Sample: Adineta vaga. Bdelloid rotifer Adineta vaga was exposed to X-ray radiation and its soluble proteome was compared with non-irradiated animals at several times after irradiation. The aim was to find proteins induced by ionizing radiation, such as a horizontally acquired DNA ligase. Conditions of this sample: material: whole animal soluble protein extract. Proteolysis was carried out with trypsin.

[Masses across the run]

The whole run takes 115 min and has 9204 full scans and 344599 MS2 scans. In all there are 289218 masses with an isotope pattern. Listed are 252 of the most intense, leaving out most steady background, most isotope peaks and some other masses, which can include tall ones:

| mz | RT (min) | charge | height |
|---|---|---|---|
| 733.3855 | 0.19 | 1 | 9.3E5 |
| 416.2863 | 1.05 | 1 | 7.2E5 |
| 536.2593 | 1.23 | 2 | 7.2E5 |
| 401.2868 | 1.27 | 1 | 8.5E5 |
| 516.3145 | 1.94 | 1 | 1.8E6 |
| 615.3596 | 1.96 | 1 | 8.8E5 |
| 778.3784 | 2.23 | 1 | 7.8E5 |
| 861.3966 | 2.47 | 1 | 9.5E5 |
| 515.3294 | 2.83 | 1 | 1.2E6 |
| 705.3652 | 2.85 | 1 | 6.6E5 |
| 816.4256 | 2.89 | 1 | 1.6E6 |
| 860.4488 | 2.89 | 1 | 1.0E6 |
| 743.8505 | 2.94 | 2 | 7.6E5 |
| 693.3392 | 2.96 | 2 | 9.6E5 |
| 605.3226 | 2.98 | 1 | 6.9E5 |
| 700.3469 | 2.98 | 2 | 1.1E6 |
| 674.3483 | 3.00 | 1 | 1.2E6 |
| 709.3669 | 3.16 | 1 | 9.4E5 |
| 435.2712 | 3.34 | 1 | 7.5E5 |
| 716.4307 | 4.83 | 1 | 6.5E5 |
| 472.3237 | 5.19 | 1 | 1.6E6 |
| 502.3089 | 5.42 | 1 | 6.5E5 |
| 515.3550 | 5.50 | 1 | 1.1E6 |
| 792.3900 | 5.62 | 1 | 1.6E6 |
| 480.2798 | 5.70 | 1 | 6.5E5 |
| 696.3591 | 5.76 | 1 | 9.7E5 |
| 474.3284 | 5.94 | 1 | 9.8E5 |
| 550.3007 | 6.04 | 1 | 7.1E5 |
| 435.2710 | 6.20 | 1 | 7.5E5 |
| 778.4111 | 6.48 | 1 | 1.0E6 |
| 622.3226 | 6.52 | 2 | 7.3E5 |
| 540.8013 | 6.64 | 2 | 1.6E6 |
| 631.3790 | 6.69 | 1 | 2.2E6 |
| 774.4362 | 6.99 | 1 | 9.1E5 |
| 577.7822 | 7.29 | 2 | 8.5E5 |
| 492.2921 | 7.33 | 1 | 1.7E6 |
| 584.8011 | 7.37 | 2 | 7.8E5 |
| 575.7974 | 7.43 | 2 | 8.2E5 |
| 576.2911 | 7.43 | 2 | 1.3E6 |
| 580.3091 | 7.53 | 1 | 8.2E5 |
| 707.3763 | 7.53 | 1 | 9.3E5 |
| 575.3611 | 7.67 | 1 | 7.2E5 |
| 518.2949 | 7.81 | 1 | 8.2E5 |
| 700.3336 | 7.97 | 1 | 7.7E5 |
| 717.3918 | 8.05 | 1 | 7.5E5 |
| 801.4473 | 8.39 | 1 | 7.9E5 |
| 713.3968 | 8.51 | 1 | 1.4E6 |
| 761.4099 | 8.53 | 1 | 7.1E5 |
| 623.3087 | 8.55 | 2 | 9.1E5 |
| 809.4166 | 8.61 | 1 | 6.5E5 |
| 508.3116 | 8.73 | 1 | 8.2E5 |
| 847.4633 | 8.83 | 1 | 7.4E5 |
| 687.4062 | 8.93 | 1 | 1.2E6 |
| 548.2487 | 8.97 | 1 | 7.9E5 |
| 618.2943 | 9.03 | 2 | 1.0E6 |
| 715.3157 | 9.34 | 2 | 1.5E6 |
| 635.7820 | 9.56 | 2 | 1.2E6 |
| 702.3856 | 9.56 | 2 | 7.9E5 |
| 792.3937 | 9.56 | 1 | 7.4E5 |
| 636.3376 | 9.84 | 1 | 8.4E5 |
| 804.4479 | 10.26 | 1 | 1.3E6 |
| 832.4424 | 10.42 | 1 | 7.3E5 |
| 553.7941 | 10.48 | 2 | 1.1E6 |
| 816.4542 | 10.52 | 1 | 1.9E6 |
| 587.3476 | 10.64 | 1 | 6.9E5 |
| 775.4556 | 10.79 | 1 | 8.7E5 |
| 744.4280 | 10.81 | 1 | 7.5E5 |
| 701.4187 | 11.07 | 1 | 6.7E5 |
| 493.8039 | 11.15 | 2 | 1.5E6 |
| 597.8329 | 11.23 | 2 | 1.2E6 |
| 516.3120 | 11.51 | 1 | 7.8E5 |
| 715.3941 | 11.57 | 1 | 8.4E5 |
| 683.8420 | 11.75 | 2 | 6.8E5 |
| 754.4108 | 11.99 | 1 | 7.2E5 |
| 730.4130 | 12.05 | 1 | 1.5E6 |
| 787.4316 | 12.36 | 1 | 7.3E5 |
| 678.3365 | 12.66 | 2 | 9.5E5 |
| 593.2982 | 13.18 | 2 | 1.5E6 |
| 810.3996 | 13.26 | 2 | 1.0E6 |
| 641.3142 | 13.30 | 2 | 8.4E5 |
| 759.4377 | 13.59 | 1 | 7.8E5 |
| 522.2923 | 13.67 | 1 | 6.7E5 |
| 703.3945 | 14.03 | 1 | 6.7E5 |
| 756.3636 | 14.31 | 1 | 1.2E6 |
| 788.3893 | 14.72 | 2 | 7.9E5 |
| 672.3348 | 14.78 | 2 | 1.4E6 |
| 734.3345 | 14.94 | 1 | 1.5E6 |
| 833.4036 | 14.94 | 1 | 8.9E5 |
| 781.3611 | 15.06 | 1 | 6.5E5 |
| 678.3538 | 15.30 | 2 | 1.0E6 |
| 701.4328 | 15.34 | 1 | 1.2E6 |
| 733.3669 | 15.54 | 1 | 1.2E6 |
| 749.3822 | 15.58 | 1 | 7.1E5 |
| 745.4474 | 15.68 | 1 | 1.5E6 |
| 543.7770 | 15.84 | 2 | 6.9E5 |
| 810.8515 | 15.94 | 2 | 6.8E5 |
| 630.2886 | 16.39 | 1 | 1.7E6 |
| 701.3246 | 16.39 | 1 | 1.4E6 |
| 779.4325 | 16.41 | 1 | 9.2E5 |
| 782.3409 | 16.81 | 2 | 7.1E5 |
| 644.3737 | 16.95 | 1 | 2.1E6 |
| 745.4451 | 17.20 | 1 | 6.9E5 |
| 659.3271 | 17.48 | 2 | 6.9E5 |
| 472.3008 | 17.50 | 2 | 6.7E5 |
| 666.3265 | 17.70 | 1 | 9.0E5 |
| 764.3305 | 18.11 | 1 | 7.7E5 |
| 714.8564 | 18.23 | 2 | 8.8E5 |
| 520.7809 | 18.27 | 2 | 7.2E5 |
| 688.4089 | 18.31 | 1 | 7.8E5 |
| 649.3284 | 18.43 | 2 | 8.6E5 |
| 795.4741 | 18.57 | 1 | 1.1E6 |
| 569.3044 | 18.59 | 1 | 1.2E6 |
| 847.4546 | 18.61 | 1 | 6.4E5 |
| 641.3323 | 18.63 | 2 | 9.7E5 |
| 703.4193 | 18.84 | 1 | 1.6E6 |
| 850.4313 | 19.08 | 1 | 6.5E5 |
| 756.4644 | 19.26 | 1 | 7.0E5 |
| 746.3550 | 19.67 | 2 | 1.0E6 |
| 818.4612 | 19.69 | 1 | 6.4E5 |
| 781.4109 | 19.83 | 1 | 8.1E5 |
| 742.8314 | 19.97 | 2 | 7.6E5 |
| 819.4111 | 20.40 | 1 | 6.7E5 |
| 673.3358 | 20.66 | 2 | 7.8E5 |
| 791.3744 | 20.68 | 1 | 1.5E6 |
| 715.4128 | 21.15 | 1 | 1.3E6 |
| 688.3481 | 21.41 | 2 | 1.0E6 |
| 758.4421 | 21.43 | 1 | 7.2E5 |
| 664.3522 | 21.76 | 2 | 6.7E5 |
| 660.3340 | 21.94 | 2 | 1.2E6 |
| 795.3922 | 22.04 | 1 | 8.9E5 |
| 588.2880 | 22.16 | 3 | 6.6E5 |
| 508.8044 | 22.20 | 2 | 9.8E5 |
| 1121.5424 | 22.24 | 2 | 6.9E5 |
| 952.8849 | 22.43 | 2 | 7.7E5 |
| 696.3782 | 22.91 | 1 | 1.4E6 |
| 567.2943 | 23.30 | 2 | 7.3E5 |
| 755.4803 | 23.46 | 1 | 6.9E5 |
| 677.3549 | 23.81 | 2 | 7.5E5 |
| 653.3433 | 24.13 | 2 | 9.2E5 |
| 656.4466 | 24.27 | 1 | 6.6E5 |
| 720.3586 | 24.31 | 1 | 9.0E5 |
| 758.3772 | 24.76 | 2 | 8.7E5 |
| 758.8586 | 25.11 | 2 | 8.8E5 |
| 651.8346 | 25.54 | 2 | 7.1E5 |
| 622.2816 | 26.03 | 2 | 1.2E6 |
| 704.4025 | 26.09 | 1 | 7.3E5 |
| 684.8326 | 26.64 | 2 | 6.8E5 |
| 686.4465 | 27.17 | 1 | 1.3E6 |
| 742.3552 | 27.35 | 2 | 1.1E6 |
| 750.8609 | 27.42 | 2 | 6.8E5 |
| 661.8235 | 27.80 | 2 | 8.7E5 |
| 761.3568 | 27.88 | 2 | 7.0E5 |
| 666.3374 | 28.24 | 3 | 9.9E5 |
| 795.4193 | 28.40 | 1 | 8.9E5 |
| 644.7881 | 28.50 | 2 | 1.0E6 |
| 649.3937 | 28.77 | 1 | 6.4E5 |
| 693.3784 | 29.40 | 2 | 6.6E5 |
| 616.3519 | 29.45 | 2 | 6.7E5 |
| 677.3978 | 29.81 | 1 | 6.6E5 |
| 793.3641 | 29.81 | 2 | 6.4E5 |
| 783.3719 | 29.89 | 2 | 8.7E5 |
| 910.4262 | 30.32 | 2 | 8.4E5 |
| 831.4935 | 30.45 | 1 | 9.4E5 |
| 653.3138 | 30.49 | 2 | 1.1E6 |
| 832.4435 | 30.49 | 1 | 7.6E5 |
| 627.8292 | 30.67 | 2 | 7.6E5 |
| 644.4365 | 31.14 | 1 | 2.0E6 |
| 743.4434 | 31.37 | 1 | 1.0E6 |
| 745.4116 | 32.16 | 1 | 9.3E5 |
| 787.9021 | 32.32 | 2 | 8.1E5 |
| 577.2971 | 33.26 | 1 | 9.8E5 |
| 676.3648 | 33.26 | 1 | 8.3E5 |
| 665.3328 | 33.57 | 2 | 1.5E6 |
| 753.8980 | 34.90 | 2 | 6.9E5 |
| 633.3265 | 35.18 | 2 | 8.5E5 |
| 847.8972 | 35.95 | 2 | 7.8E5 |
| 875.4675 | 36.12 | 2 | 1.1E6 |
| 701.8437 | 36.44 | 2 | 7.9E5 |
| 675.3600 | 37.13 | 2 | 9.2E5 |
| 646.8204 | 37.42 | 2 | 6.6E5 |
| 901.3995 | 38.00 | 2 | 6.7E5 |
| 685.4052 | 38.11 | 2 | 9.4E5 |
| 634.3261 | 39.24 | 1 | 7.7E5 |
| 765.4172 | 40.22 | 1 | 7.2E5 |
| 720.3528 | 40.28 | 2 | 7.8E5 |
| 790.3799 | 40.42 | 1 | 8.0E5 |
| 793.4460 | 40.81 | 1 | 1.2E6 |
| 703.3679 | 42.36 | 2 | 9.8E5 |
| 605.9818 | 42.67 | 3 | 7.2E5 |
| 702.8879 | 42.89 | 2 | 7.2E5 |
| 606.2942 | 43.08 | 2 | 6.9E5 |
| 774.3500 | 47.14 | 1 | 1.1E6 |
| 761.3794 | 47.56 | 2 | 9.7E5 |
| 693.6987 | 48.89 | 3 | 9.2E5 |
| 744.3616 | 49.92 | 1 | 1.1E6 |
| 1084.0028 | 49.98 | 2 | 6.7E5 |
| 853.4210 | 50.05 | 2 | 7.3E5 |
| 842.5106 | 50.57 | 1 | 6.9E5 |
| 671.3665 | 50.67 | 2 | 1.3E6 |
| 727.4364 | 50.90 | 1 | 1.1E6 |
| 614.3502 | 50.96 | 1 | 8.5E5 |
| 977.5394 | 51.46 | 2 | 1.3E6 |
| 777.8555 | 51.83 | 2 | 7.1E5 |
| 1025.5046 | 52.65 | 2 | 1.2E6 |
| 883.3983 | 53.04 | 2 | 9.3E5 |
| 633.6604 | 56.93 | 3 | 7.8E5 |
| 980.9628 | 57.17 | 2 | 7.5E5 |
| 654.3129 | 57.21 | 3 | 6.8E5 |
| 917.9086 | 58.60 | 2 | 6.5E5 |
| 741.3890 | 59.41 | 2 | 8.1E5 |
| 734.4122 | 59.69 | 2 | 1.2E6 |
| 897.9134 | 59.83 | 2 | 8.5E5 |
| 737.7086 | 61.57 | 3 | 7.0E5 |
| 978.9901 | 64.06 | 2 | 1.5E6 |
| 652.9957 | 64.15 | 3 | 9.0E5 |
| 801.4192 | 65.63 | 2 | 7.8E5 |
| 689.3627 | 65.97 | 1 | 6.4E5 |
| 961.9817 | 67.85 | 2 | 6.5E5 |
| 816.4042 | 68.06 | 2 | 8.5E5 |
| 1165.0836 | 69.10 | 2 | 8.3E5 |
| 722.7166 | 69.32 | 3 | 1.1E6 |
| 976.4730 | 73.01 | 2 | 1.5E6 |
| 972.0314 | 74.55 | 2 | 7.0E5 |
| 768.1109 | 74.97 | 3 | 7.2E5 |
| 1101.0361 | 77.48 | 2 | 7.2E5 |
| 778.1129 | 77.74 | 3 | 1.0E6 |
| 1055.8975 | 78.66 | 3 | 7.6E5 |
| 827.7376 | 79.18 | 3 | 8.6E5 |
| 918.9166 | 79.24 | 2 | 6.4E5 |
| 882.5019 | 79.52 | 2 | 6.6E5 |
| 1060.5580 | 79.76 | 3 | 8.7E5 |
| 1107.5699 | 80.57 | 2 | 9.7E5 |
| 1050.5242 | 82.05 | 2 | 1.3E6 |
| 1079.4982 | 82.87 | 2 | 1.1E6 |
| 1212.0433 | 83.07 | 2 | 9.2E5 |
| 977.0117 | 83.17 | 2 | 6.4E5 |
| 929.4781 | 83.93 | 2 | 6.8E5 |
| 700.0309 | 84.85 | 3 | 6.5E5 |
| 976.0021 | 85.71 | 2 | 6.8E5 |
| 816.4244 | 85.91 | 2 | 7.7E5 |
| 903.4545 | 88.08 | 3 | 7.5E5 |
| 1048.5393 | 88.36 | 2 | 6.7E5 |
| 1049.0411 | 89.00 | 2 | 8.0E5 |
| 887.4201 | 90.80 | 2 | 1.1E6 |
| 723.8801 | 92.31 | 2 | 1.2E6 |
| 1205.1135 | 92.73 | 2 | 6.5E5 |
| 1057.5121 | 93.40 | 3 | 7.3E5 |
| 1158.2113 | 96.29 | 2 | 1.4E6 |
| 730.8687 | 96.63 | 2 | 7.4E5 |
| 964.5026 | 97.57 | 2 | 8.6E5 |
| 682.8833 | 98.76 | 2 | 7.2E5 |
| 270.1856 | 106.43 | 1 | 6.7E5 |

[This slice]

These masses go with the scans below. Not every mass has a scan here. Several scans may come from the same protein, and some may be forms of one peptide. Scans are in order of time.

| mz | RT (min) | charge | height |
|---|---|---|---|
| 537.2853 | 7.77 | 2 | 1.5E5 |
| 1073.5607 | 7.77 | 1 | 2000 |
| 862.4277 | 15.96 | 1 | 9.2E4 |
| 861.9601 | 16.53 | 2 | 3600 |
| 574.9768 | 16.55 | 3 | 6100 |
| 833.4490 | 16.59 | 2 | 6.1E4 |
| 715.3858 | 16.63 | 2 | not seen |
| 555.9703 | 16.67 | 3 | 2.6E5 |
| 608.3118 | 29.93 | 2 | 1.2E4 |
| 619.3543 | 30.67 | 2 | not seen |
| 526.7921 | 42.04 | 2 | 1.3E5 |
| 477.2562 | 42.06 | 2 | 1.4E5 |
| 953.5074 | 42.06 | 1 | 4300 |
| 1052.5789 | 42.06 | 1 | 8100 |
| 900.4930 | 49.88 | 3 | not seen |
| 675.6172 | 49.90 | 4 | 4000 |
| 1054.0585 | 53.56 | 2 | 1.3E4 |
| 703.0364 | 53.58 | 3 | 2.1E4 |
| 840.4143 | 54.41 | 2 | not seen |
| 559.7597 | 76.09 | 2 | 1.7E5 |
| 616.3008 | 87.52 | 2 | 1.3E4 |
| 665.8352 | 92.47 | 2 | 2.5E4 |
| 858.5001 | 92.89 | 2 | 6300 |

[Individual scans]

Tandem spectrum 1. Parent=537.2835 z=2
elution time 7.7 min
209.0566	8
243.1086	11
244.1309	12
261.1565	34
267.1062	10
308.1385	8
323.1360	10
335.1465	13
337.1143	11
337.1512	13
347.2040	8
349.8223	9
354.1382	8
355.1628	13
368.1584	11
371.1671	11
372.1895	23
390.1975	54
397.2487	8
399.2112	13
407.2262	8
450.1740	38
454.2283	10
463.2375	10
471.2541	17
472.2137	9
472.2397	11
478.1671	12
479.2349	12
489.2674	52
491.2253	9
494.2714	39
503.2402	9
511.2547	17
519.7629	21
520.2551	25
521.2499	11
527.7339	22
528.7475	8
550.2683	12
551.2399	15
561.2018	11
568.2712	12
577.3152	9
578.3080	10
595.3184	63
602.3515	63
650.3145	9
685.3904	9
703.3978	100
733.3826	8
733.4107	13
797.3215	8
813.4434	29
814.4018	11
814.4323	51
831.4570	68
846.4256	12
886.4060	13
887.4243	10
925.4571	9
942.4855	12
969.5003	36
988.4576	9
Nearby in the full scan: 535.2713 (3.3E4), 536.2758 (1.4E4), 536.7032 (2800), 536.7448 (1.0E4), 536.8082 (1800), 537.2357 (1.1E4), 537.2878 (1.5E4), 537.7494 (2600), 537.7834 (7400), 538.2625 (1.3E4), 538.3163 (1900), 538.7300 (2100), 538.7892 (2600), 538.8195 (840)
Matches:
1. NQQTLVENK 0.99
What each peak is:
ion	m/z
y6	703.40
y7	831.46
y5	602.35
y3	390.20
y4	489.27
y7-17	814.43
y2	261.16
y7-18	813.44
y3-18	372.19
y4-18	471.25
y8-17	942.49
y2-17	244.13
b5-17	568.27
b3	371.17
b2	243.11
y4-17	472.24
b4	472.21
y6-18	685.39
b3-17	354.14
y7-18(2+)	407.23

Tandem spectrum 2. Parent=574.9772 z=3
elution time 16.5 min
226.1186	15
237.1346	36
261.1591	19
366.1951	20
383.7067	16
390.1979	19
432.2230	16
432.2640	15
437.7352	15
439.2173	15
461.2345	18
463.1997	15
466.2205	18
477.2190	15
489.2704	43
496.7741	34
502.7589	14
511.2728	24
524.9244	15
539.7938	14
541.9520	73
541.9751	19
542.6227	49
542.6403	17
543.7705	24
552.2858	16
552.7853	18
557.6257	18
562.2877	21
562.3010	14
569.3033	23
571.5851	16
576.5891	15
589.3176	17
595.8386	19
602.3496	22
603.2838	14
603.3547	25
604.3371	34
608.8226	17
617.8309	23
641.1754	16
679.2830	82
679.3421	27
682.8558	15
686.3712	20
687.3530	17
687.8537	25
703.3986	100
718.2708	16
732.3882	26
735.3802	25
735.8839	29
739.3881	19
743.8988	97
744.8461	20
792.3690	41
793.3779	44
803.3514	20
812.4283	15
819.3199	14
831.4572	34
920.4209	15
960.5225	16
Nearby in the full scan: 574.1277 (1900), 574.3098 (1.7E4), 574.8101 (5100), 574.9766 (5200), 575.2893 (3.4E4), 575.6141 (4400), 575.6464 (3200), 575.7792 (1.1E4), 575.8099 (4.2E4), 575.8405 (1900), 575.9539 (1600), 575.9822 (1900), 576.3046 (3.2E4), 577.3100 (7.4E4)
Relative to scan 1, the neutral mass is about 649.36 Da heavier. Shared peaks include scan 1's y2, y3, y4, y5, y6 and y7.
Matches:
1. VHLDK[Carbamidomethyl]NQQTLVENK 0.70
What each peak is:
ion	m/z
y6	703.40
y12(2+)	743.90
y13(3+)	541.95
y4	489.27
b2	237.13
y7	831.46
y12-17(2+) M+1	735.88
y12-17(2+)	735.38
y11(2+) M+1	687.85
b10(2+)	617.83
precursor-17(3+)	569.30
y5	602.35
y6-17	686.37
y3	390.20
y2	261.16
b9-18(2+) M+1	552.79
b10-18(2+)	608.82
y11(2+)	687.35
b9-18(2+)	552.29
b7-18(2+)	437.74
y13(2+)	812.43

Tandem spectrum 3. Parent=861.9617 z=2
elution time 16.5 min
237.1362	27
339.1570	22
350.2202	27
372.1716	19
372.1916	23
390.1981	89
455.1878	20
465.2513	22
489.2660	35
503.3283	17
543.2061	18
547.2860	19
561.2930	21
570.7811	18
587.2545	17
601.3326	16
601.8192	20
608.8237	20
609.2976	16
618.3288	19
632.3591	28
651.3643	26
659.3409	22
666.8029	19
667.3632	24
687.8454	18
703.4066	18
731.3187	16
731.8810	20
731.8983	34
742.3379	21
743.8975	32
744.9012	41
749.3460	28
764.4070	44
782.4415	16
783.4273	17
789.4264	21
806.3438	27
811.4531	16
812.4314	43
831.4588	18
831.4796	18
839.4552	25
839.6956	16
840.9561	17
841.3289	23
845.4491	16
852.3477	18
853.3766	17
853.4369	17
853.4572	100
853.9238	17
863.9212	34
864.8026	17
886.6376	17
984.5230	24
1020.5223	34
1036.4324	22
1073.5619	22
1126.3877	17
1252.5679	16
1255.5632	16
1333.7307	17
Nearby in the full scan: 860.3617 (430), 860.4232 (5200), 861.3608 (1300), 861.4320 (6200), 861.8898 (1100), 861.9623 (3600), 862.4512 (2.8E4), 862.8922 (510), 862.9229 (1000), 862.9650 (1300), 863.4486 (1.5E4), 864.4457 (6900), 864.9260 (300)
Against scan 1, the neutral mass is about 649.36 Da heavier. The peaks in common include scan 1's y3, y4, y6 and y7. Shifted by that mass: that scan's b3 to 1020.52 (b8 here).
Matches:
1. VHLDK[Carbamidomethyl]NQQTLVENK 0.70
What each peak is:
ion	m/z
y3	390.20
b6	764.41
y13(2+)	812.43
y4	489.27
b8	1020.52
y12(2+)	743.90
b5-18	632.36
b2	237.14
b3	350.22
b11(2+)	667.36
y3-18	372.19
b4	465.25
y9	1073.56
b9(2+)	561.29
b10-18(2+)	608.82
b12(2+)	731.88
y7	831.46
y6	703.41
b11	1333.73
precursor-17(2+)	853.44

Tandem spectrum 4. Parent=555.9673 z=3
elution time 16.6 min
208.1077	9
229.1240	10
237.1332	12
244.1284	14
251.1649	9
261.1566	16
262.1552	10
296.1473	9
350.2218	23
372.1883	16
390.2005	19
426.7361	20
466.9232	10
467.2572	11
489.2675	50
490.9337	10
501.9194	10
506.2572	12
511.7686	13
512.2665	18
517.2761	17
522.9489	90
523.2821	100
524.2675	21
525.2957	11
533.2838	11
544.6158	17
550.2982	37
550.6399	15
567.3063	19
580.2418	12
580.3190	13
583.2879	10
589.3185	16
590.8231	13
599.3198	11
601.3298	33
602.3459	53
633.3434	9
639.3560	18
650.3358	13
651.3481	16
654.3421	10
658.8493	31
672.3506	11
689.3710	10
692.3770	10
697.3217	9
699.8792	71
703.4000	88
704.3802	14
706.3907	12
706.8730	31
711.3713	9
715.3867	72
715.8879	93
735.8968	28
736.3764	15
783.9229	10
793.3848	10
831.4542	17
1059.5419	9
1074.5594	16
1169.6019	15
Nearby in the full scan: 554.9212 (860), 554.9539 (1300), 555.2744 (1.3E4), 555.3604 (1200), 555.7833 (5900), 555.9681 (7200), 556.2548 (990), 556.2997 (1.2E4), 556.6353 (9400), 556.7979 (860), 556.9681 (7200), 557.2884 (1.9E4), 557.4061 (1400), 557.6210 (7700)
Against scan 1, this peptide measures about 592.33 Da heavier. Recurring here: scan 1's y2, y3, y4, y5, y6 and y7.
Matches:
1. VHLDKNQQTLVENK 0.99
What each peak is:
ion	m/z
y13(3+) M+1	523.28
y12(2+) M+1	715.89
y13(3+)	522.95
y6	703.40
y12(2+)	715.39
y5	602.35
y4	489.27
precursor-17(3+)	550.30
y10(2+)	601.33
y11(2+)	658.85
y12-17(2+)	706.87
b3	350.22
b9-17(2+)	524.27
y3	390.20
y7	831.45
y3-18	372.19
b10(2+)	589.32
y2	261.16
y2-17	244.13
b10-18(2+)	580.32
y11-17(2+)	650.34
b2	237.13
y12-18(2+)	706.39
b6-18	689.37
y13(2+)	783.92

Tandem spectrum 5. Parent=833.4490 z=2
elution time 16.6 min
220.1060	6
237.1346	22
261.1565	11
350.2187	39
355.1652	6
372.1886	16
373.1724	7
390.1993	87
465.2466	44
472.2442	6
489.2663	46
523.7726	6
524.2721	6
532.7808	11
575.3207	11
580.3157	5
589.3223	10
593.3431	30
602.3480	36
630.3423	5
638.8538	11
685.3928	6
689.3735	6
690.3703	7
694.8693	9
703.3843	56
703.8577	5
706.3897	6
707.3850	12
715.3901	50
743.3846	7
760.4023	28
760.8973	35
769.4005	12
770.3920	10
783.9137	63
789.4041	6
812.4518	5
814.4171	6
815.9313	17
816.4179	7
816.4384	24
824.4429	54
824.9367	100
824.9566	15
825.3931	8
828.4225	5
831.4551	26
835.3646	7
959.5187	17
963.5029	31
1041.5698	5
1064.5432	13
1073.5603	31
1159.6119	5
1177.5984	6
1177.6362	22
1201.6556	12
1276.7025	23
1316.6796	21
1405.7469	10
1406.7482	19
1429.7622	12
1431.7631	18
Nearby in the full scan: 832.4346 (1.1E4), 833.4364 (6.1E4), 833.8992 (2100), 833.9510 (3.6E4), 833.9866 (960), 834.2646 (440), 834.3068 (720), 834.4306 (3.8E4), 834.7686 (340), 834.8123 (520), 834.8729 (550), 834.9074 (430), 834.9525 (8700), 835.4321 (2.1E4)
Same neutral mass as scan 4, at another charge and at about the same time. Recurring here: that scan's b10(2+), y2, y3, y4, y5, y7, y12(2+) and y13(2+).
Matches:
1. VHLDKNQQTLVENK 0.99
What each peak is:
ion	m/z
precursor-17(2+)	824.94
y3	390.20
y13(2+)	783.91
b12(2+)	703.38
precursor-18(2+)	824.44
y12(2+)	715.39
y4	489.27
b4	465.25
b3	350.22
y5	602.35
b13(2+) M+1	760.90
b8	963.50
y9	1073.56
b5	593.34
b13(2+)	760.40
y7	831.46
b11	1276.70
b10	1177.64
b2	237.13
y11	1316.68
y8	959.52
y3-18	372.19
b9	1064.54
b6	707.39
y10	1201.66
y12	1429.76
y2	261.16
b9(2+)	532.78
b11(2+)	638.85
b10(2+)	589.32
b12	1405.75
b12-17(2+)	694.87
y3-17	373.17
y4-17	472.24
b9-17(2+)	524.27
b6-18	689.37
b9-18(2+)	523.77
y6-18	685.39
y12-18(2+)	706.39
b10-18	1159.61
b10-18(2+)	580.32
b11-17(2+)	630.34

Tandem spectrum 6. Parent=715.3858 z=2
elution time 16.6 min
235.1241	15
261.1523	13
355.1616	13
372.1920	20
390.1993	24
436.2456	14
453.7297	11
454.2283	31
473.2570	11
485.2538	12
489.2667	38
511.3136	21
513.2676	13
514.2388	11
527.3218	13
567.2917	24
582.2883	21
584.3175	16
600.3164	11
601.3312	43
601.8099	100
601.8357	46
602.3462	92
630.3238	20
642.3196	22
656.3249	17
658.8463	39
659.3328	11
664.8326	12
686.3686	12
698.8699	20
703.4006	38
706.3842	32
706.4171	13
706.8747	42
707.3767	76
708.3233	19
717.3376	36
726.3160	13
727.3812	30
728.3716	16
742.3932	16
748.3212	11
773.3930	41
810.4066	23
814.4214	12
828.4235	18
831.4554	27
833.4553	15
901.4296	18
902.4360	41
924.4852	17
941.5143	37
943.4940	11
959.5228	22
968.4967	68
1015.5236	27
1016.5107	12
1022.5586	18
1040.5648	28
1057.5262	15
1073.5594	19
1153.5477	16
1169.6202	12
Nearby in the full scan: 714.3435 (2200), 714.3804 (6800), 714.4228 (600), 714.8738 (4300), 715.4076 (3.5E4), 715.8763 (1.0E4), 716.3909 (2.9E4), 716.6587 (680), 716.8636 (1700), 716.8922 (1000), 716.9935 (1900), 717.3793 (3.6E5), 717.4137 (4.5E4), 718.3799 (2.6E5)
Relative to scan 4, this peptide measures about 236.12 Da lighter. The peaks in common include scan 4's y2, y3, y4, y5, y6, y7, y10(2+) and y11(2+).
Matches:
1. LDKNQQTLVENK 0.99
What each peak is:
ion	m/z
y5	602.35
y10(2+) M+1	601.84
y10(2+)	601.33
precursor-17(2+)	706.87
y11(2+)	658.85
y4	489.27
y6	703.40
b8	941.51
precursor-18(2+)	706.38
b4-17	454.23
b6	727.38
b9	1040.56
y7	831.46
y3	390.20
b7-18	810.41
y8	959.52
b5-17	582.29
y3-18	372.19
y9	1073.56
b9-18	1022.56
b7	828.42
b8-17	924.49
y2	261.15
y6-17	686.37
y7-17	814.42
b10	1169.62

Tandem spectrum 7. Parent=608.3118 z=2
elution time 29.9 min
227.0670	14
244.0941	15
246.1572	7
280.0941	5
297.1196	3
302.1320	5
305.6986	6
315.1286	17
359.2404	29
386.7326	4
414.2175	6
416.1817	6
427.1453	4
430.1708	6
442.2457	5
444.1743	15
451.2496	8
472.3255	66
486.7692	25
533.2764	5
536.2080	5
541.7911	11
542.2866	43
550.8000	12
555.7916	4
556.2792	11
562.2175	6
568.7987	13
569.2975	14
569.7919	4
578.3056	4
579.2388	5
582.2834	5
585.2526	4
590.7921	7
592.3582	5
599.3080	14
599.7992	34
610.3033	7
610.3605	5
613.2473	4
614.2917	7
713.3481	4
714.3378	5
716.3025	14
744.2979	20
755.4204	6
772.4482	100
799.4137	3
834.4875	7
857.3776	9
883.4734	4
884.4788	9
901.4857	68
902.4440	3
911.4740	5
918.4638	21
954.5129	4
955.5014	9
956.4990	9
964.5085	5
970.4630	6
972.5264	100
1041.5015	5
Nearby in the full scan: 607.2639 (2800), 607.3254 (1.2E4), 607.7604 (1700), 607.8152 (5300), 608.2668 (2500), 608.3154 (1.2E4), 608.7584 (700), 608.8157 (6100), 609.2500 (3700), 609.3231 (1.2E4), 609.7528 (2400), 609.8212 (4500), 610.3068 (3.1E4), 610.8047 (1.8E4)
Matches:
1. DQAEYHILAR 0.99
What each peak is:
ion	m/z
y6	772.45
y8	972.53
y7	901.49
y4	472.33
y9-17(2+)	542.29
precursor-17(2+)	599.80
y3	359.24
y8(2+)	486.77
b6	744.30
b3	315.13
b2	244.09
b4	444.17
precursor-18(2+)	599.31
b2-17	227.07
a6	716.30
y9(2+)	550.80
y9-18(2+)	541.79
b7	857.38
y7-17	884.48
y8-17 M+1	956.50
y8-17	955.50
y7(2+)	451.25
y2	246.16
EYH internal	430.17
b8	970.46
y6-17	755.42
YHI internal	414.22
a4	416.18
y7-18(2+)	442.25
y5-17	592.36
b9	1041.50
y6(2+)	386.73
b4-17	427.15
y8-18	954.51
y7-18	883.47
b3-18	297.12

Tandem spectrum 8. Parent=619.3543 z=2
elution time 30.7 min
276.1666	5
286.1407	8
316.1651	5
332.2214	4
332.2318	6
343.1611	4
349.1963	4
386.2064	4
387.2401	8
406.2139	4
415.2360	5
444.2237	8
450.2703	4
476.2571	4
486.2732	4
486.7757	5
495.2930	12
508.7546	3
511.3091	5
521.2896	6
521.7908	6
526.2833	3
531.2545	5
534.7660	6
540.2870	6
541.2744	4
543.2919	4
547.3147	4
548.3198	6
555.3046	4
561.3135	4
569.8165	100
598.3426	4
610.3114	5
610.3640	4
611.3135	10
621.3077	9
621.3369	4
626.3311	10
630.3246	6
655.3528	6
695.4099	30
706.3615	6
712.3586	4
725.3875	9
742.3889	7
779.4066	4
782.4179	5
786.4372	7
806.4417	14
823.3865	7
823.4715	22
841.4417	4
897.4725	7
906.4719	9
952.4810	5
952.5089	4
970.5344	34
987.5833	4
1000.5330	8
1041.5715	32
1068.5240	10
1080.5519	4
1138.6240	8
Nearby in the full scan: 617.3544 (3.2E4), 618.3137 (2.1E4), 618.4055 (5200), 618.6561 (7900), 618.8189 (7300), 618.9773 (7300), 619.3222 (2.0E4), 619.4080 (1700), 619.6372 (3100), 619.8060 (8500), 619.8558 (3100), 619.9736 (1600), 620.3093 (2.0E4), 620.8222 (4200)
Matches:
1. VPAFQSIYK[Carbamidomethyl]K 0.70
What each peak is:
ion	m/z
y9(2+)	569.82
y7	970.53
y8	1041.57
y5	695.41
y6	823.47
y6-17	806.44
y3	495.29
b8	906.47
PAFQ internal	444.22
a4	387.24
y9	1138.62
y8(2+)	521.29
y8(2+) M+1	521.79
y2	332.23
b6	630.32
PAF internal	316.17
b4	415.24
PAFQS internal	531.25
b5	543.29

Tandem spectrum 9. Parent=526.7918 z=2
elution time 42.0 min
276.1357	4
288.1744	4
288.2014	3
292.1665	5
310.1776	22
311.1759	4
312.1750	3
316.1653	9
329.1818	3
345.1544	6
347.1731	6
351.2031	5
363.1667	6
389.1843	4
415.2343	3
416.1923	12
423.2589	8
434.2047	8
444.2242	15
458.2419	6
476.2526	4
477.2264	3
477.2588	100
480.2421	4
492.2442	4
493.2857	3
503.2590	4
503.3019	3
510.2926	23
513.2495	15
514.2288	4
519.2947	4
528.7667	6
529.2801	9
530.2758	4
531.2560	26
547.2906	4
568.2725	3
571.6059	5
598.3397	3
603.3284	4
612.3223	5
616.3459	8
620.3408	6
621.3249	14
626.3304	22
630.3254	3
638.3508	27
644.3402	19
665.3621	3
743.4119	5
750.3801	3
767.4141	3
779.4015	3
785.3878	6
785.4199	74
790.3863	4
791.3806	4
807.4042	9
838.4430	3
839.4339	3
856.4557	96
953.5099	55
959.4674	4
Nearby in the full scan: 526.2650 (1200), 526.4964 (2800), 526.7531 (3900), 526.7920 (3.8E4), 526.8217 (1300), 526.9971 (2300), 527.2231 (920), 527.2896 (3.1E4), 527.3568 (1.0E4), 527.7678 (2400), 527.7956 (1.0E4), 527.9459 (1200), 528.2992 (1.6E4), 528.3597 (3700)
Matches:
1. VPAFQSIYK 0.99
What each peak is:
ion	m/z
y8(2+)	477.26
y7	856.46
y6	785.42
y8	953.51
y5	638.35
PAFQS internal	531.26
y4	510.29
y2	310.18
PAFQSI internal	644.34
PAFQ internal	444.22
y5-17	621.32
PAF internal	316.17
AFQS internal	434.20
y3	423.26
y5-18	620.34
FQS-18 internal	345.15
FQS internal	363.17
AFQ internal	347.17
y2-18	292.17
b7	743.41
FQSI internal	476.25
FQ internal	276.14
QSIY internal	492.24
y6-18	767.41
QSI internal	329.18
b6	630.33
y7-18	838.44
y7-17	839.43
b4	415.23

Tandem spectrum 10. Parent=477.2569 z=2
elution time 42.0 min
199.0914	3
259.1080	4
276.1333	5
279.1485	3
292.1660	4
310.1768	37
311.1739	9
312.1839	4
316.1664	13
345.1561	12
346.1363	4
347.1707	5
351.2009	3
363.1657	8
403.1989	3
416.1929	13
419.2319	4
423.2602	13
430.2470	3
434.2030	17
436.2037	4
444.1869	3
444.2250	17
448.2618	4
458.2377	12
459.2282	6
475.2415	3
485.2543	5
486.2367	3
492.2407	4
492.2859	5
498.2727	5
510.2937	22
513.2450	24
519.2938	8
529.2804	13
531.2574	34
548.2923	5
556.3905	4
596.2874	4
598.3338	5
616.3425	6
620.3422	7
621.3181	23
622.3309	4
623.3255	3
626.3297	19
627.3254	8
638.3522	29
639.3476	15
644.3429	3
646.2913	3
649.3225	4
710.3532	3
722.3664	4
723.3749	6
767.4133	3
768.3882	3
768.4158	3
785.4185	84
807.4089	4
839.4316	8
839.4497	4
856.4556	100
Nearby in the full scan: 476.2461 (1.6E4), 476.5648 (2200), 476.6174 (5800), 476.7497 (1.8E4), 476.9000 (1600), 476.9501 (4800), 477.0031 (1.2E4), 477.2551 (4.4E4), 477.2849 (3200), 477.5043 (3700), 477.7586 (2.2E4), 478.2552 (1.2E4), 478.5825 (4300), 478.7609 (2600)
Relative to scan 9, the neutral mass is about 99.07 Da lighter. The two peak together, so the shorter may have broken off the longer in the ion source. Shared peaks include that scan's y2, y3, y4, y5, y6 and y7. Moved by the same mass: scan 9's b4 to 316.17 (b3 here), b6 to 531.26 (b5 here), b7 to 644.34 (b6 here).
Matches:
1. PAFQSIYK 0.99
What each peak is:
ion	m/z
y7	856.46
y6	785.42
y2	310.18
b5	531.26
y5	638.35
b5-18	513.25
y4	510.29
b6-18	626.33
b4	444.23
AFQS internal	434.20
y3	423.26
b3	316.17
FQS-18 internal	345.16
FQS internal	363.17
y7-17	839.43
y5-18	620.34
a6	616.34
FQ internal	276.13
AFQ internal	347.17
y4-18	492.29
y2-18	292.17
b7	807.41
y6-18	767.41
y6-17	768.39
b6	644.34

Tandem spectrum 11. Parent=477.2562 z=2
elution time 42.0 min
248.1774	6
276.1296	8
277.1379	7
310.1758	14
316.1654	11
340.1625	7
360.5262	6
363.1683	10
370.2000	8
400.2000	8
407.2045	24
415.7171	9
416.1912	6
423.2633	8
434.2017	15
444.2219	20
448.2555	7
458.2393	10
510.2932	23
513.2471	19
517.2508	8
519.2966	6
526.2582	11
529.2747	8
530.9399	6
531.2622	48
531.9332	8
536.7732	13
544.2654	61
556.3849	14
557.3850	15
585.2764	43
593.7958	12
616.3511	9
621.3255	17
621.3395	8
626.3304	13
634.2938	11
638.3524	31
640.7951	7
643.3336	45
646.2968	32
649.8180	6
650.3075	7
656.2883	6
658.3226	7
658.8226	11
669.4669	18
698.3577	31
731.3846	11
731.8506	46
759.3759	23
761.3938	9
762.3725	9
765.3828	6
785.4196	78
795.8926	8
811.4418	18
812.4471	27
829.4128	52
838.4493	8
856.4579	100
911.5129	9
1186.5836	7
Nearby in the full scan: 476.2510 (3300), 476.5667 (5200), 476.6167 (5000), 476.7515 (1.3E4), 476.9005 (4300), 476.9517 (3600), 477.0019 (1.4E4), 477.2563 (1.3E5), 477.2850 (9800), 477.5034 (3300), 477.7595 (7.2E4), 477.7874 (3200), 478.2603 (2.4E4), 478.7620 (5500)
The same precursor as scan 10 and at about the same time. Shared peaks include scan 10's b4, b5, y2, y3, y4, y5, y6 and y7.
Matches:
1. PAFQSIYK 0.99
What each peak is:
ion	m/z
y7	856.46
y6	785.42
b5	531.26
y5	638.35
y4	510.29
b4	444.22
b5-18	513.25
y5-17	621.33
AFQS internal	434.20
y2	310.18
b6-18	626.33
b3	316.17
FQS internal	363.17
y7-18	838.45
y3	423.26

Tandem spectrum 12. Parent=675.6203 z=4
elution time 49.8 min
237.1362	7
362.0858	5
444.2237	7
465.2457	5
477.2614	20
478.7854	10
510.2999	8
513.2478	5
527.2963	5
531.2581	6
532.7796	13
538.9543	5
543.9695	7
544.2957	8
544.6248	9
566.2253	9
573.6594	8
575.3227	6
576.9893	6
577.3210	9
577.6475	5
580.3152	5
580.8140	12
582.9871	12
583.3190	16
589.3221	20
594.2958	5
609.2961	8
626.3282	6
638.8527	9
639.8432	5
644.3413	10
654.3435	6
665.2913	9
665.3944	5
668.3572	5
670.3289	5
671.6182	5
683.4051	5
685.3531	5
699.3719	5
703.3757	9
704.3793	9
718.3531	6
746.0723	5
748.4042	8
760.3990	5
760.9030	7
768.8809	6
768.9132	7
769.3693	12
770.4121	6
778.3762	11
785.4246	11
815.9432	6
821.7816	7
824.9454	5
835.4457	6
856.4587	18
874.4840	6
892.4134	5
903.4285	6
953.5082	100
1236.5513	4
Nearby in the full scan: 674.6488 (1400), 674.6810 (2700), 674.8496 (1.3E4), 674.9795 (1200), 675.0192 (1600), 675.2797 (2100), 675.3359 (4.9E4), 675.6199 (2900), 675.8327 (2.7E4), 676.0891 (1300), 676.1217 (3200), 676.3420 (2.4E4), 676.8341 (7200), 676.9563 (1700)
Relative to scan 5, this peptide measures about 1033.57 Da heavier. Shared peaks include scan 5's b2, b4, b9(2+), b10(2+), b11(2+), b12(2+) and b13(2+).
Matches:
1. VHLDKNQQTLVENKVPAFQSIYK 0.99
What each peak is:
ion	m/z
y8	953.51
y8(2+)	477.26
b10(2+)	589.32
y7	856.46
b15(3+) M+1	583.32
b9(2+)	532.78
b10-17(2+)	580.81
b15(3+)	582.99
y6	785.42
PAFQSI internal	644.34
b11(2+)	638.85
b12(2+)	703.38
y4	510.30
y21(3+)	821.78
PAFQ internal	444.22
b13(2+) M+1	760.90
b2	237.14
PAFQS internal	531.26
b14-17(2+)	815.94
b5-18	575.32
b7	835.45
b13(2+)	760.40
b10-18(2+)	580.32
b4	465.25

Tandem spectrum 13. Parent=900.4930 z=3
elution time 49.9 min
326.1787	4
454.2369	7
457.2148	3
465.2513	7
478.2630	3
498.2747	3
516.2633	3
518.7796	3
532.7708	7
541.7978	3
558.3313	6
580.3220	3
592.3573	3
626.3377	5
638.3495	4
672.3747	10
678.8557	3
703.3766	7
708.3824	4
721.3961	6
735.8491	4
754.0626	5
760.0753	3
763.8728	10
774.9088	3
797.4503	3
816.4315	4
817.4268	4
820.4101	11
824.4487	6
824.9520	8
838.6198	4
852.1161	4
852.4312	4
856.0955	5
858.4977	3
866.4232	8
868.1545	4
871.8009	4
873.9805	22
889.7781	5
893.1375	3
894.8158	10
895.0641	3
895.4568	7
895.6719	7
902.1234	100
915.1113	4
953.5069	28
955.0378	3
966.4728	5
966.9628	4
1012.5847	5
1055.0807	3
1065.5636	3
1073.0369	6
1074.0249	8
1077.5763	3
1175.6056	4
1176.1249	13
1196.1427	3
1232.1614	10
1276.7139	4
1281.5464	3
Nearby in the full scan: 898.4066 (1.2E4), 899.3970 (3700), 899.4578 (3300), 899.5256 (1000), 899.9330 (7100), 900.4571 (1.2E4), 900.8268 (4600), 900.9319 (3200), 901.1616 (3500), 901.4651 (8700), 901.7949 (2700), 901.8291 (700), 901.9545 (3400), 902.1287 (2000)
Same neutral mass as scan 12, in a different charge state and at about the same time. Recurring here: that scan's b4, b9(2+), b12(2+) and y8.
Matches:
1. VHLDKNQQTLVENKVPAFQSIYK 0.90
What each peak is:
ion	m/z
y8	953.51
b15(2+)	873.98
precursor-17(3+)	894.82
y21(2+)	1232.16
b14(2+) M+1	824.95
b12(2+)	703.38
b4	465.25
b9(2+)	532.77
b14(2+)	824.45
b7-18	817.43
y5	638.35
y20(2+)	1175.61
b11	1276.71
b10-18(2+)	580.32

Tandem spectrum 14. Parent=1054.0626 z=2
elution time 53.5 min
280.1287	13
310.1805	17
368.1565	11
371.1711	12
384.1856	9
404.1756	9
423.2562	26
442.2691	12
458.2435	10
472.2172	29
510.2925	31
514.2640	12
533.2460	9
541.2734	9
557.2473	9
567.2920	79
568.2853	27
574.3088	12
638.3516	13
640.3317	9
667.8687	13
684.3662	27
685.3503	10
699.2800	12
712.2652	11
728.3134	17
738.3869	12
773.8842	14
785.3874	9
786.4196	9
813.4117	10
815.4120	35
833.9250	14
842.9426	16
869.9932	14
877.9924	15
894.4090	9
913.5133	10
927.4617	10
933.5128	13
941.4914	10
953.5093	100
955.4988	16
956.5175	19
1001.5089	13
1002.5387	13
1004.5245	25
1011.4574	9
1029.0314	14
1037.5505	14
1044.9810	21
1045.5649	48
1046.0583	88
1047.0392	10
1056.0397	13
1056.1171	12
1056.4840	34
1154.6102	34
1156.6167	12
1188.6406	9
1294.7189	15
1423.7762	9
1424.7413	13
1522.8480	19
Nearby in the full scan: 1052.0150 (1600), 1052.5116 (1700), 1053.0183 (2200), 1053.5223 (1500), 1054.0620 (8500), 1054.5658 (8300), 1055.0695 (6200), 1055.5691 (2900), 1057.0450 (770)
Against scan 13, this peptide measures about 592.35 Da lighter. Shared peaks include that scan's y5 and y8. Shifted by that mass: that scan's b11 to 684.37 (b6 here).
Matches:
1. NQQTLVENKVPAFQSIYK 0.99
What each peak is:
ion	m/z
y8	953.51
precursor-17(2+) M+1	1046.06
b5-18	567.29
precursor-17(2+)	1045.56
b10	1154.61
y4	510.29
b4	472.22
b6	684.37
y3	423.26
y13	1522.85
y2	310.18
b15(2+)	842.94
y11	1294.72
b9-18	1037.55
b15-18(2+)	833.93
y5	638.35
QTLV internal	442.27
b3	371.17
b7	813.41
b8	927.46
y12	1423.78

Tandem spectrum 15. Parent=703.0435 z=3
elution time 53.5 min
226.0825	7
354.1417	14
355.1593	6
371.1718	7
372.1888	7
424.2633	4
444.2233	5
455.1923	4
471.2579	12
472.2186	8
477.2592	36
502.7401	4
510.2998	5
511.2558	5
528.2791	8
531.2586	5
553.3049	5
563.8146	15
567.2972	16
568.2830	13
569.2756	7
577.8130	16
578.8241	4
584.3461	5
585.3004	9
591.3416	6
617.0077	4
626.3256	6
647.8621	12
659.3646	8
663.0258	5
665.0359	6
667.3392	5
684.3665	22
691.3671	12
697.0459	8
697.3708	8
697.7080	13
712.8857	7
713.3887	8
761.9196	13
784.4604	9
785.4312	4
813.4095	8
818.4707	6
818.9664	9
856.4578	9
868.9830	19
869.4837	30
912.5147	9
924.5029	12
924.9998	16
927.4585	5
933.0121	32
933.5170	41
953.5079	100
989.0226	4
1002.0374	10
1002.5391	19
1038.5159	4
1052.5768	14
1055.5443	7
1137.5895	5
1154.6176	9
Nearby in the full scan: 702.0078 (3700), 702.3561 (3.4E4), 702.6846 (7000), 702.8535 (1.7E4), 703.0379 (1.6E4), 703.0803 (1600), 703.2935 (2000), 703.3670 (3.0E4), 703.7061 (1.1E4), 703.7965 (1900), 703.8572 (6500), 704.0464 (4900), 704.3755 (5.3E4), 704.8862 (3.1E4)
Same neutral mass as scan 14, at another charge and at about the same time. The peaks in common include that scan's b3, b4, b6, b7, b8, b10, y4 and y8.
Matches:
1. NQQTLVENKVPAFQSIYK 0.99
What each peak is:
ion	m/z
y8	953.51
y16(2+) M+1	933.52
y8(2+)	477.26
y16(2+)	933.01
y15(2+) M+1	869.48
b6	684.37
y15(2+)	868.98
y16-17(2+) M+1	925.00
b10(2+)	577.81
b5-18	567.30
y9	1052.58
b3-17	354.14
precursor-17(3+) M+1	697.71
y13(2+)	761.92
b5-17	568.28
y16-17(2+)	924.50
QQTL internal	471.26
y11(2+)	647.86
y14(2+) M+1	818.97
b10	1154.62
y7	856.46
b5	585.30
b9(2+)	528.28
b7	813.41
precursor-18(3+)	697.05
b4	472.22
precursor-17(3+)	697.37
b9	1055.54
b3	371.17
b2-17	226.08
ENK internal	372.19
y14(2+)	818.47
y17(3+)	665.04
y4	510.30
b6-17	667.34
b8	927.46
PAFQS internal	531.26
b10-17	1137.59
a4	444.22
b4-17	455.19
b9-17	1038.52
y6	785.43

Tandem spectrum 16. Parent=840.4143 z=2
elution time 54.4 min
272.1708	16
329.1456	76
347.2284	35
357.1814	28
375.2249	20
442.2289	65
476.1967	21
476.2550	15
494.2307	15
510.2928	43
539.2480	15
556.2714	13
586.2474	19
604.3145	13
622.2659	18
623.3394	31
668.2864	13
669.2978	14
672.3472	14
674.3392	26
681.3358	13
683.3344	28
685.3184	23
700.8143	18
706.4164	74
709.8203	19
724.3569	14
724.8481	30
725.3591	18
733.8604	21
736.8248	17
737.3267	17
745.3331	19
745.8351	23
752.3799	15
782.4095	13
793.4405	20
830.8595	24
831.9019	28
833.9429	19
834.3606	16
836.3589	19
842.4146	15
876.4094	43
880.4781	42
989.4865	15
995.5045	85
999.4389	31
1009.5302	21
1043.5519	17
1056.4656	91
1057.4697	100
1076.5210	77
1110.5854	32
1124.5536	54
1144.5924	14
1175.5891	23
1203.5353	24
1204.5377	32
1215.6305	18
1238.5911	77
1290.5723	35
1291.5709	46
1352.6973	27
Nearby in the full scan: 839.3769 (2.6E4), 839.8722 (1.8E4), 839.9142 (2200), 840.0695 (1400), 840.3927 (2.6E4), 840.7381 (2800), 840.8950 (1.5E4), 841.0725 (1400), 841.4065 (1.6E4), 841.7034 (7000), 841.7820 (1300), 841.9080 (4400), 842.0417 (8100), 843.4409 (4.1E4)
Matches:
1. DVNLNEDSSPVYSIK 0.99
What each peak is:
ion	m/z
y9	995.50
y11	1238.59
b3	329.15
y6	706.42
b4	442.23
y10	1124.55
y4	510.29
y8	880.48
y3	347.23
y13-17(2+)	724.85
precursor-17(2+)	831.90
b6	685.32
y7	793.44
b5-17	539.25
y13-18(2+)	724.36
b6-17	668.29
b5	556.27
Likely interfering peptide: GMAQSFGC[Carbamidomethyl]SETFLDK [z=2] - y3 375.22, b6 622.27, y5 623.34, y6 752.38, y8 999.44, y9 1056.47, y10 1203.54, y11 1290.57

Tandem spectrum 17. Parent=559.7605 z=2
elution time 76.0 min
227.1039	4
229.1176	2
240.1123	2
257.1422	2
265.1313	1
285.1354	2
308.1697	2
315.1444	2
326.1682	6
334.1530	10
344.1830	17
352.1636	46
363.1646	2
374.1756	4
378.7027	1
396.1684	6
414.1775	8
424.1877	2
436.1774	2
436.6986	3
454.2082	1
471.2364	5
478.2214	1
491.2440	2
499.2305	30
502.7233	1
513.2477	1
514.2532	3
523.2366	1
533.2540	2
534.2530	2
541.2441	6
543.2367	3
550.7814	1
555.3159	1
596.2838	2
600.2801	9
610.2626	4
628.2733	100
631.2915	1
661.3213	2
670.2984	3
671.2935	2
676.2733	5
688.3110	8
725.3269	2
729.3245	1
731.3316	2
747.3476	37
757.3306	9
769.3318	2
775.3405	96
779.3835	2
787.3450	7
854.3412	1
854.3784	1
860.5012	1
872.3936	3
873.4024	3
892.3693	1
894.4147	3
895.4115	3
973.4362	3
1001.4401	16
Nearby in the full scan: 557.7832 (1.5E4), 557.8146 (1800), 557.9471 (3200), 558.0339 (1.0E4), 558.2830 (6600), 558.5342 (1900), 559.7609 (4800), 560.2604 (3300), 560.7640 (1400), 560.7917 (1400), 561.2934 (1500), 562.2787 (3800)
Matches:
1. DVHFEFPEV 0.99
What each peak is:
ion	m/z
b5	628.27
b6	775.34
b3	352.16
a6	747.35
b4	499.23
y3	344.18
b8	1001.44
b3-18	334.15
a5	600.28
b6-18	757.33
HFE internal	414.18
y3-18	326.17
HFE-18 internal	396.17
a4	471.24
PE internal	227.10
b5-18	610.26
a8	973.44
b7 M+1	873.40
b7	872.39
b7(2+)	436.70
FEF internal	424.19
y2-18	229.12
y4	491.24
HF-28 internal	257.14
HF internal	285.14
VHFE internal	513.25
b7-18	854.38

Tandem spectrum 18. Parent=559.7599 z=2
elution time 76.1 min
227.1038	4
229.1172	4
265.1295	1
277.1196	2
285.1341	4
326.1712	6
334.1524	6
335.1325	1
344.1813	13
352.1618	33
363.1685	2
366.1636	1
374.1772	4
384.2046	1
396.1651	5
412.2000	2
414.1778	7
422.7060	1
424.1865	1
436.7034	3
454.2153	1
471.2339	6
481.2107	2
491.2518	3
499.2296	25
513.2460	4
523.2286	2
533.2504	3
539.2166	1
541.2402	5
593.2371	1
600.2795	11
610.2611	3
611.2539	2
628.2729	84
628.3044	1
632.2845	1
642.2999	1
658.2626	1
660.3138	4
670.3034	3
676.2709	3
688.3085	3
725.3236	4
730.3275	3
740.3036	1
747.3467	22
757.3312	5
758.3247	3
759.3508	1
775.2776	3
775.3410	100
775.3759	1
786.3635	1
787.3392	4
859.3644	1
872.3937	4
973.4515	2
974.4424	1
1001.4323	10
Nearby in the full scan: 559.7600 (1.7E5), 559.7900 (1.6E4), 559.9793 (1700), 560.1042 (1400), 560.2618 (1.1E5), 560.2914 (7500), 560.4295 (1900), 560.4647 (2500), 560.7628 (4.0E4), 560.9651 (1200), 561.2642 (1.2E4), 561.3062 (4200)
Same precursor as scan 17 and at about the same time. Shared peaks include that scan's b4, b5, b6, b7, b7(2+), b8, y3 and y4.
Matches:
1. DVHFEFPEV 0.99
What each peak is:
ion	m/z
b6	775.34
b5	628.27
b3	352.16
b4	499.23
a6	747.35
y3	344.18
a5	600.28
b8	1001.43
HFE internal	414.18
a4	471.23
b3-18	334.15
y3-18	326.17
b6-18	757.33
HFE-18 internal	396.17
HF internal	285.13
PE internal	227.10
y2-18	229.12
VHFE internal	513.25
b7	872.39
b5-18	610.26
b7(2+)	436.70
y4	491.25
FE internal	277.12
VHF internal	384.20
FEF internal	424.19

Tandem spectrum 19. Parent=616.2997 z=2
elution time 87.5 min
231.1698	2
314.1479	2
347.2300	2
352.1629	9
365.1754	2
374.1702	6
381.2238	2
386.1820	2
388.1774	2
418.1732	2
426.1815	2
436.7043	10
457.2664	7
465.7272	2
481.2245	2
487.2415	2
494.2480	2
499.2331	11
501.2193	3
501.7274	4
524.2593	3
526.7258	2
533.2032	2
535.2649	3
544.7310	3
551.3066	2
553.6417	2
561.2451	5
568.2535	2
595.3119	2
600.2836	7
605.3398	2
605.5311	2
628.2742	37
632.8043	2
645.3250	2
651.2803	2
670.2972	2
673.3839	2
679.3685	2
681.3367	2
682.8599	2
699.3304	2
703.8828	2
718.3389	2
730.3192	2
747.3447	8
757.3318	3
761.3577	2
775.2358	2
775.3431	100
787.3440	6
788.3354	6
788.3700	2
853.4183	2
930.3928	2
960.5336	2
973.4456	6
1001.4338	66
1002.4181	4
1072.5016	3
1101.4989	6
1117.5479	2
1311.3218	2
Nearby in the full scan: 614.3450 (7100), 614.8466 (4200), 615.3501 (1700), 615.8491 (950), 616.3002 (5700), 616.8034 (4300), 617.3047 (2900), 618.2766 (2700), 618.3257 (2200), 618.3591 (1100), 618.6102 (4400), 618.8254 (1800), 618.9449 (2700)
Relative to scan 17, the neutral mass is about 113.08 Da heavier. Recurring here: scan 17's b3, b4, b5, b6, b7(2+) and b8. Moved by the same mass: that scan's y3 to 457.27 (y4 here).
Matches:
1. DVHFEFPEVL 0.98
What each peak is:
ion	m/z
b6	775.34
b8	1001.43
b5	628.27
b4	499.23
b7(2+)	436.70
b3	352.16
a6	747.34
a5	600.28
y4	457.27
EFP internal	374.17
a8	973.45
HFEF internal	561.25
b6-18	757.33
b8(2+)	501.22
b6(2+)	388.18
y2	231.17
b4-18	481.22

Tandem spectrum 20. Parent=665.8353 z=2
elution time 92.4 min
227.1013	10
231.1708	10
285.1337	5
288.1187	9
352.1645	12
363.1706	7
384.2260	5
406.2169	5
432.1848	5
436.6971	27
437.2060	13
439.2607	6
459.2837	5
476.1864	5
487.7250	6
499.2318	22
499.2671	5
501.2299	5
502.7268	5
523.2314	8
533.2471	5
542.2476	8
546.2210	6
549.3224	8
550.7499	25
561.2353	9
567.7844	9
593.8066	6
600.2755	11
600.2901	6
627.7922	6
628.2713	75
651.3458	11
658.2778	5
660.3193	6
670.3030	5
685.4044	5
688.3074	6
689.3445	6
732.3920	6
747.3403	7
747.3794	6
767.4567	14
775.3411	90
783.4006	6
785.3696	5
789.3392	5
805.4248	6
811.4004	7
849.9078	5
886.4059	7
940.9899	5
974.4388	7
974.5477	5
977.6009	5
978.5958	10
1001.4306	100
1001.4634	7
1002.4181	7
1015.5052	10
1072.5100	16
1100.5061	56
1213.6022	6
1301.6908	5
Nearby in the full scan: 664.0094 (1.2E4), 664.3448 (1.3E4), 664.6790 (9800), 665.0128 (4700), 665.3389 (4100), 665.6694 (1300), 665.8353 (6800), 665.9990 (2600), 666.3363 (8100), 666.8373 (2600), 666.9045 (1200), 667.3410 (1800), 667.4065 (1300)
Compared with scan 19, this peptide measures about 99.07 Da heavier. The peaks in common include scan 19's b3, b4, b5, b6, b7(2+), b8 and b8(2+).
Matches:
1. DVHFEFPEVLV 0.99
What each peak is:
ion	m/z
b8	1001.43
b6	775.34
b5	628.27
b9	1100.51
b7(2+)	436.70
b9(2+)	550.75
b4	499.23
a9	1072.51
b3	352.16
a5	600.28
y2	231.17
PE internal	227.10
b10	1213.60
b8(2+)	501.23
HF internal	285.13
y4	459.28
y6-18	685.40

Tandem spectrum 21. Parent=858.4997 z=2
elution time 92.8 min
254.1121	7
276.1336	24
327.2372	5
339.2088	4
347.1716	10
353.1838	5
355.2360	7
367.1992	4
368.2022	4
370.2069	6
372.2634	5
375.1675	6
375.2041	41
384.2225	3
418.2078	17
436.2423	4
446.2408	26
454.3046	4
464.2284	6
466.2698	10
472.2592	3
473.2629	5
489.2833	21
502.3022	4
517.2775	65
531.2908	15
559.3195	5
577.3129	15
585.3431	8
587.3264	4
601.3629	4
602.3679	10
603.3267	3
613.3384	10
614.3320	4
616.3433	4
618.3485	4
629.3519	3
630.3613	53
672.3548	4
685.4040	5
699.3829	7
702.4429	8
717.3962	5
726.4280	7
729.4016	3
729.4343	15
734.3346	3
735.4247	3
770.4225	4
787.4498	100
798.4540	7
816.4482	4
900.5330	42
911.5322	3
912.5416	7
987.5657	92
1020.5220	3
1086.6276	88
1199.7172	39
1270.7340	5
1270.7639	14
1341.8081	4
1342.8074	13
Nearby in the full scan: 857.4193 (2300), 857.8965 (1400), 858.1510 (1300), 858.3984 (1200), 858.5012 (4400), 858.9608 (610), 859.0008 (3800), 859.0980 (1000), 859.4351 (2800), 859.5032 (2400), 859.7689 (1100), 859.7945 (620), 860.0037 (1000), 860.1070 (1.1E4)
Matches:
1. VFQAAIISLPVLTMGR 0.90
What each peak is:
ion	m/z
y10	1086.63
b5	517.28
b6	630.36
b3	375.20
y11	1199.72
b4	446.24
FQ internal	276.13
a5	489.28
FQAA internal	418.21
y5	577.31
y12	1270.76
FQA internal	347.17
a6	602.37
b6-17	613.34
b7-17	726.43
y4	464.23
y13	1341.81
QAAI internal	384.22
y14(2+)	735.42

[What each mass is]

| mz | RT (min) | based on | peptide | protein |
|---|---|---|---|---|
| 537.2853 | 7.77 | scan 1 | NQQTLVENK | 40S ribosomal protein S7 (Q56J84) |
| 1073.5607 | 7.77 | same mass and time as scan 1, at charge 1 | NQQTLVENK | 40S ribosomal protein S7 (Q56J84) |
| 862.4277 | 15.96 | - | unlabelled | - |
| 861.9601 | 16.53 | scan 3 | VHLDK[Carbamidomethyl]NQQTLVENK (uncertain) | 40S ribosomal protein S7 (Q56J84), if the peptide is right |
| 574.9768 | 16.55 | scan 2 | VHLDK[Carbamidomethyl]NQQTLVENK (uncertain) | 40S ribosomal protein S7 (Q56J84), if the peptide is right |
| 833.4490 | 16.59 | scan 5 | VHLDKNQQTLVENK | 40S ribosomal protein S7 (Q56J84) |
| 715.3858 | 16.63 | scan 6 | LDKNQQTLVENK | 40S ribosomal protein S7 (Q56J84) |
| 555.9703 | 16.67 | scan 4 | VHLDKNQQTLVENK | 40S ribosomal protein S7 (Q56J84) |
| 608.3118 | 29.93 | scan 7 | DQAEYHILAR | Proteasome assembly chaperone 3 (A0A818QCC9) |
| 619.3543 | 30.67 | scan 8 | VPAFQSIYK[Carbamidomethyl]K (uncertain) | 40S ribosomal protein S7 (Q56J84), if the peptide is right |
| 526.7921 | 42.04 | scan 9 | VPAFQSIYK | 40S ribosomal protein S7 (Q56J84) |
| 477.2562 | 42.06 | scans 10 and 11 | PAFQSIYK | 40S ribosomal protein S7 (Q56J84) |
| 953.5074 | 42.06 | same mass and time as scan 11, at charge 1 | PAFQSIYK | 40S ribosomal protein S7 (Q56J84) |
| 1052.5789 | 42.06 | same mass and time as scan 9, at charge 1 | VPAFQSIYK | 40S ribosomal protein S7 (Q56J84) |
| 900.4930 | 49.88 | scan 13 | VHLDKNQQTLVENKVPAFQSIYK | 40S ribosomal protein S7 (Q56J84) |
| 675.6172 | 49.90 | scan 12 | VHLDKNQQTLVENKVPAFQSIYK | 40S ribosomal protein S7 (Q56J84) |
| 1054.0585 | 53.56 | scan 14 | NQQTLVENKVPAFQSIYK | 40S ribosomal protein S7 (Q56J84) |
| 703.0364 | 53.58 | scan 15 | NQQTLVENKVPAFQSIYK | 40S ribosomal protein S7 (Q56J84) |
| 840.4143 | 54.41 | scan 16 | DVNLNEDSSPVYSIK | Proteasome assembly chaperone 3 (A0A818QCC9) |
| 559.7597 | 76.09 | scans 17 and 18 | DVHFEFPEV | 40S ribosomal protein S7 (Q56J84) |
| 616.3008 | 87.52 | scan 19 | DVHFEFPEVL | 40S ribosomal protein S7 (Q56J84) |
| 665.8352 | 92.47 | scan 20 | DVHFEFPEVLV | 40S ribosomal protein S7 (Q56J84) |
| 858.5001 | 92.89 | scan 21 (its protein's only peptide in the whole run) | VFQAAIISLPVLTMGR | Phosphatidylserine decarboxylase (A0A814RNJ8) (rests on one peptide) |

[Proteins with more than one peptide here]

- Scans 1, 4, 5, 6, 9, 10, 11, 12, 13, 14, 15, 17, 18, 19 and 20: 10 peptides of 40S ribosomal protein S7 (EDS130_LOCUS35769, Q56J84, Adineta ricciae). These scans cover residues 154-176 and 182-192 of its 192 residues. Scans 2, 3 and 8 may belong here too.
- Scans 7 and 16: 2 peptides of Proteasome assembly chaperone 3 (JYZ213_LOCUS12609, A0A818QCC9, Adineta steineri). These scans cover residues 50-64 and 70-79 of its 121 residues.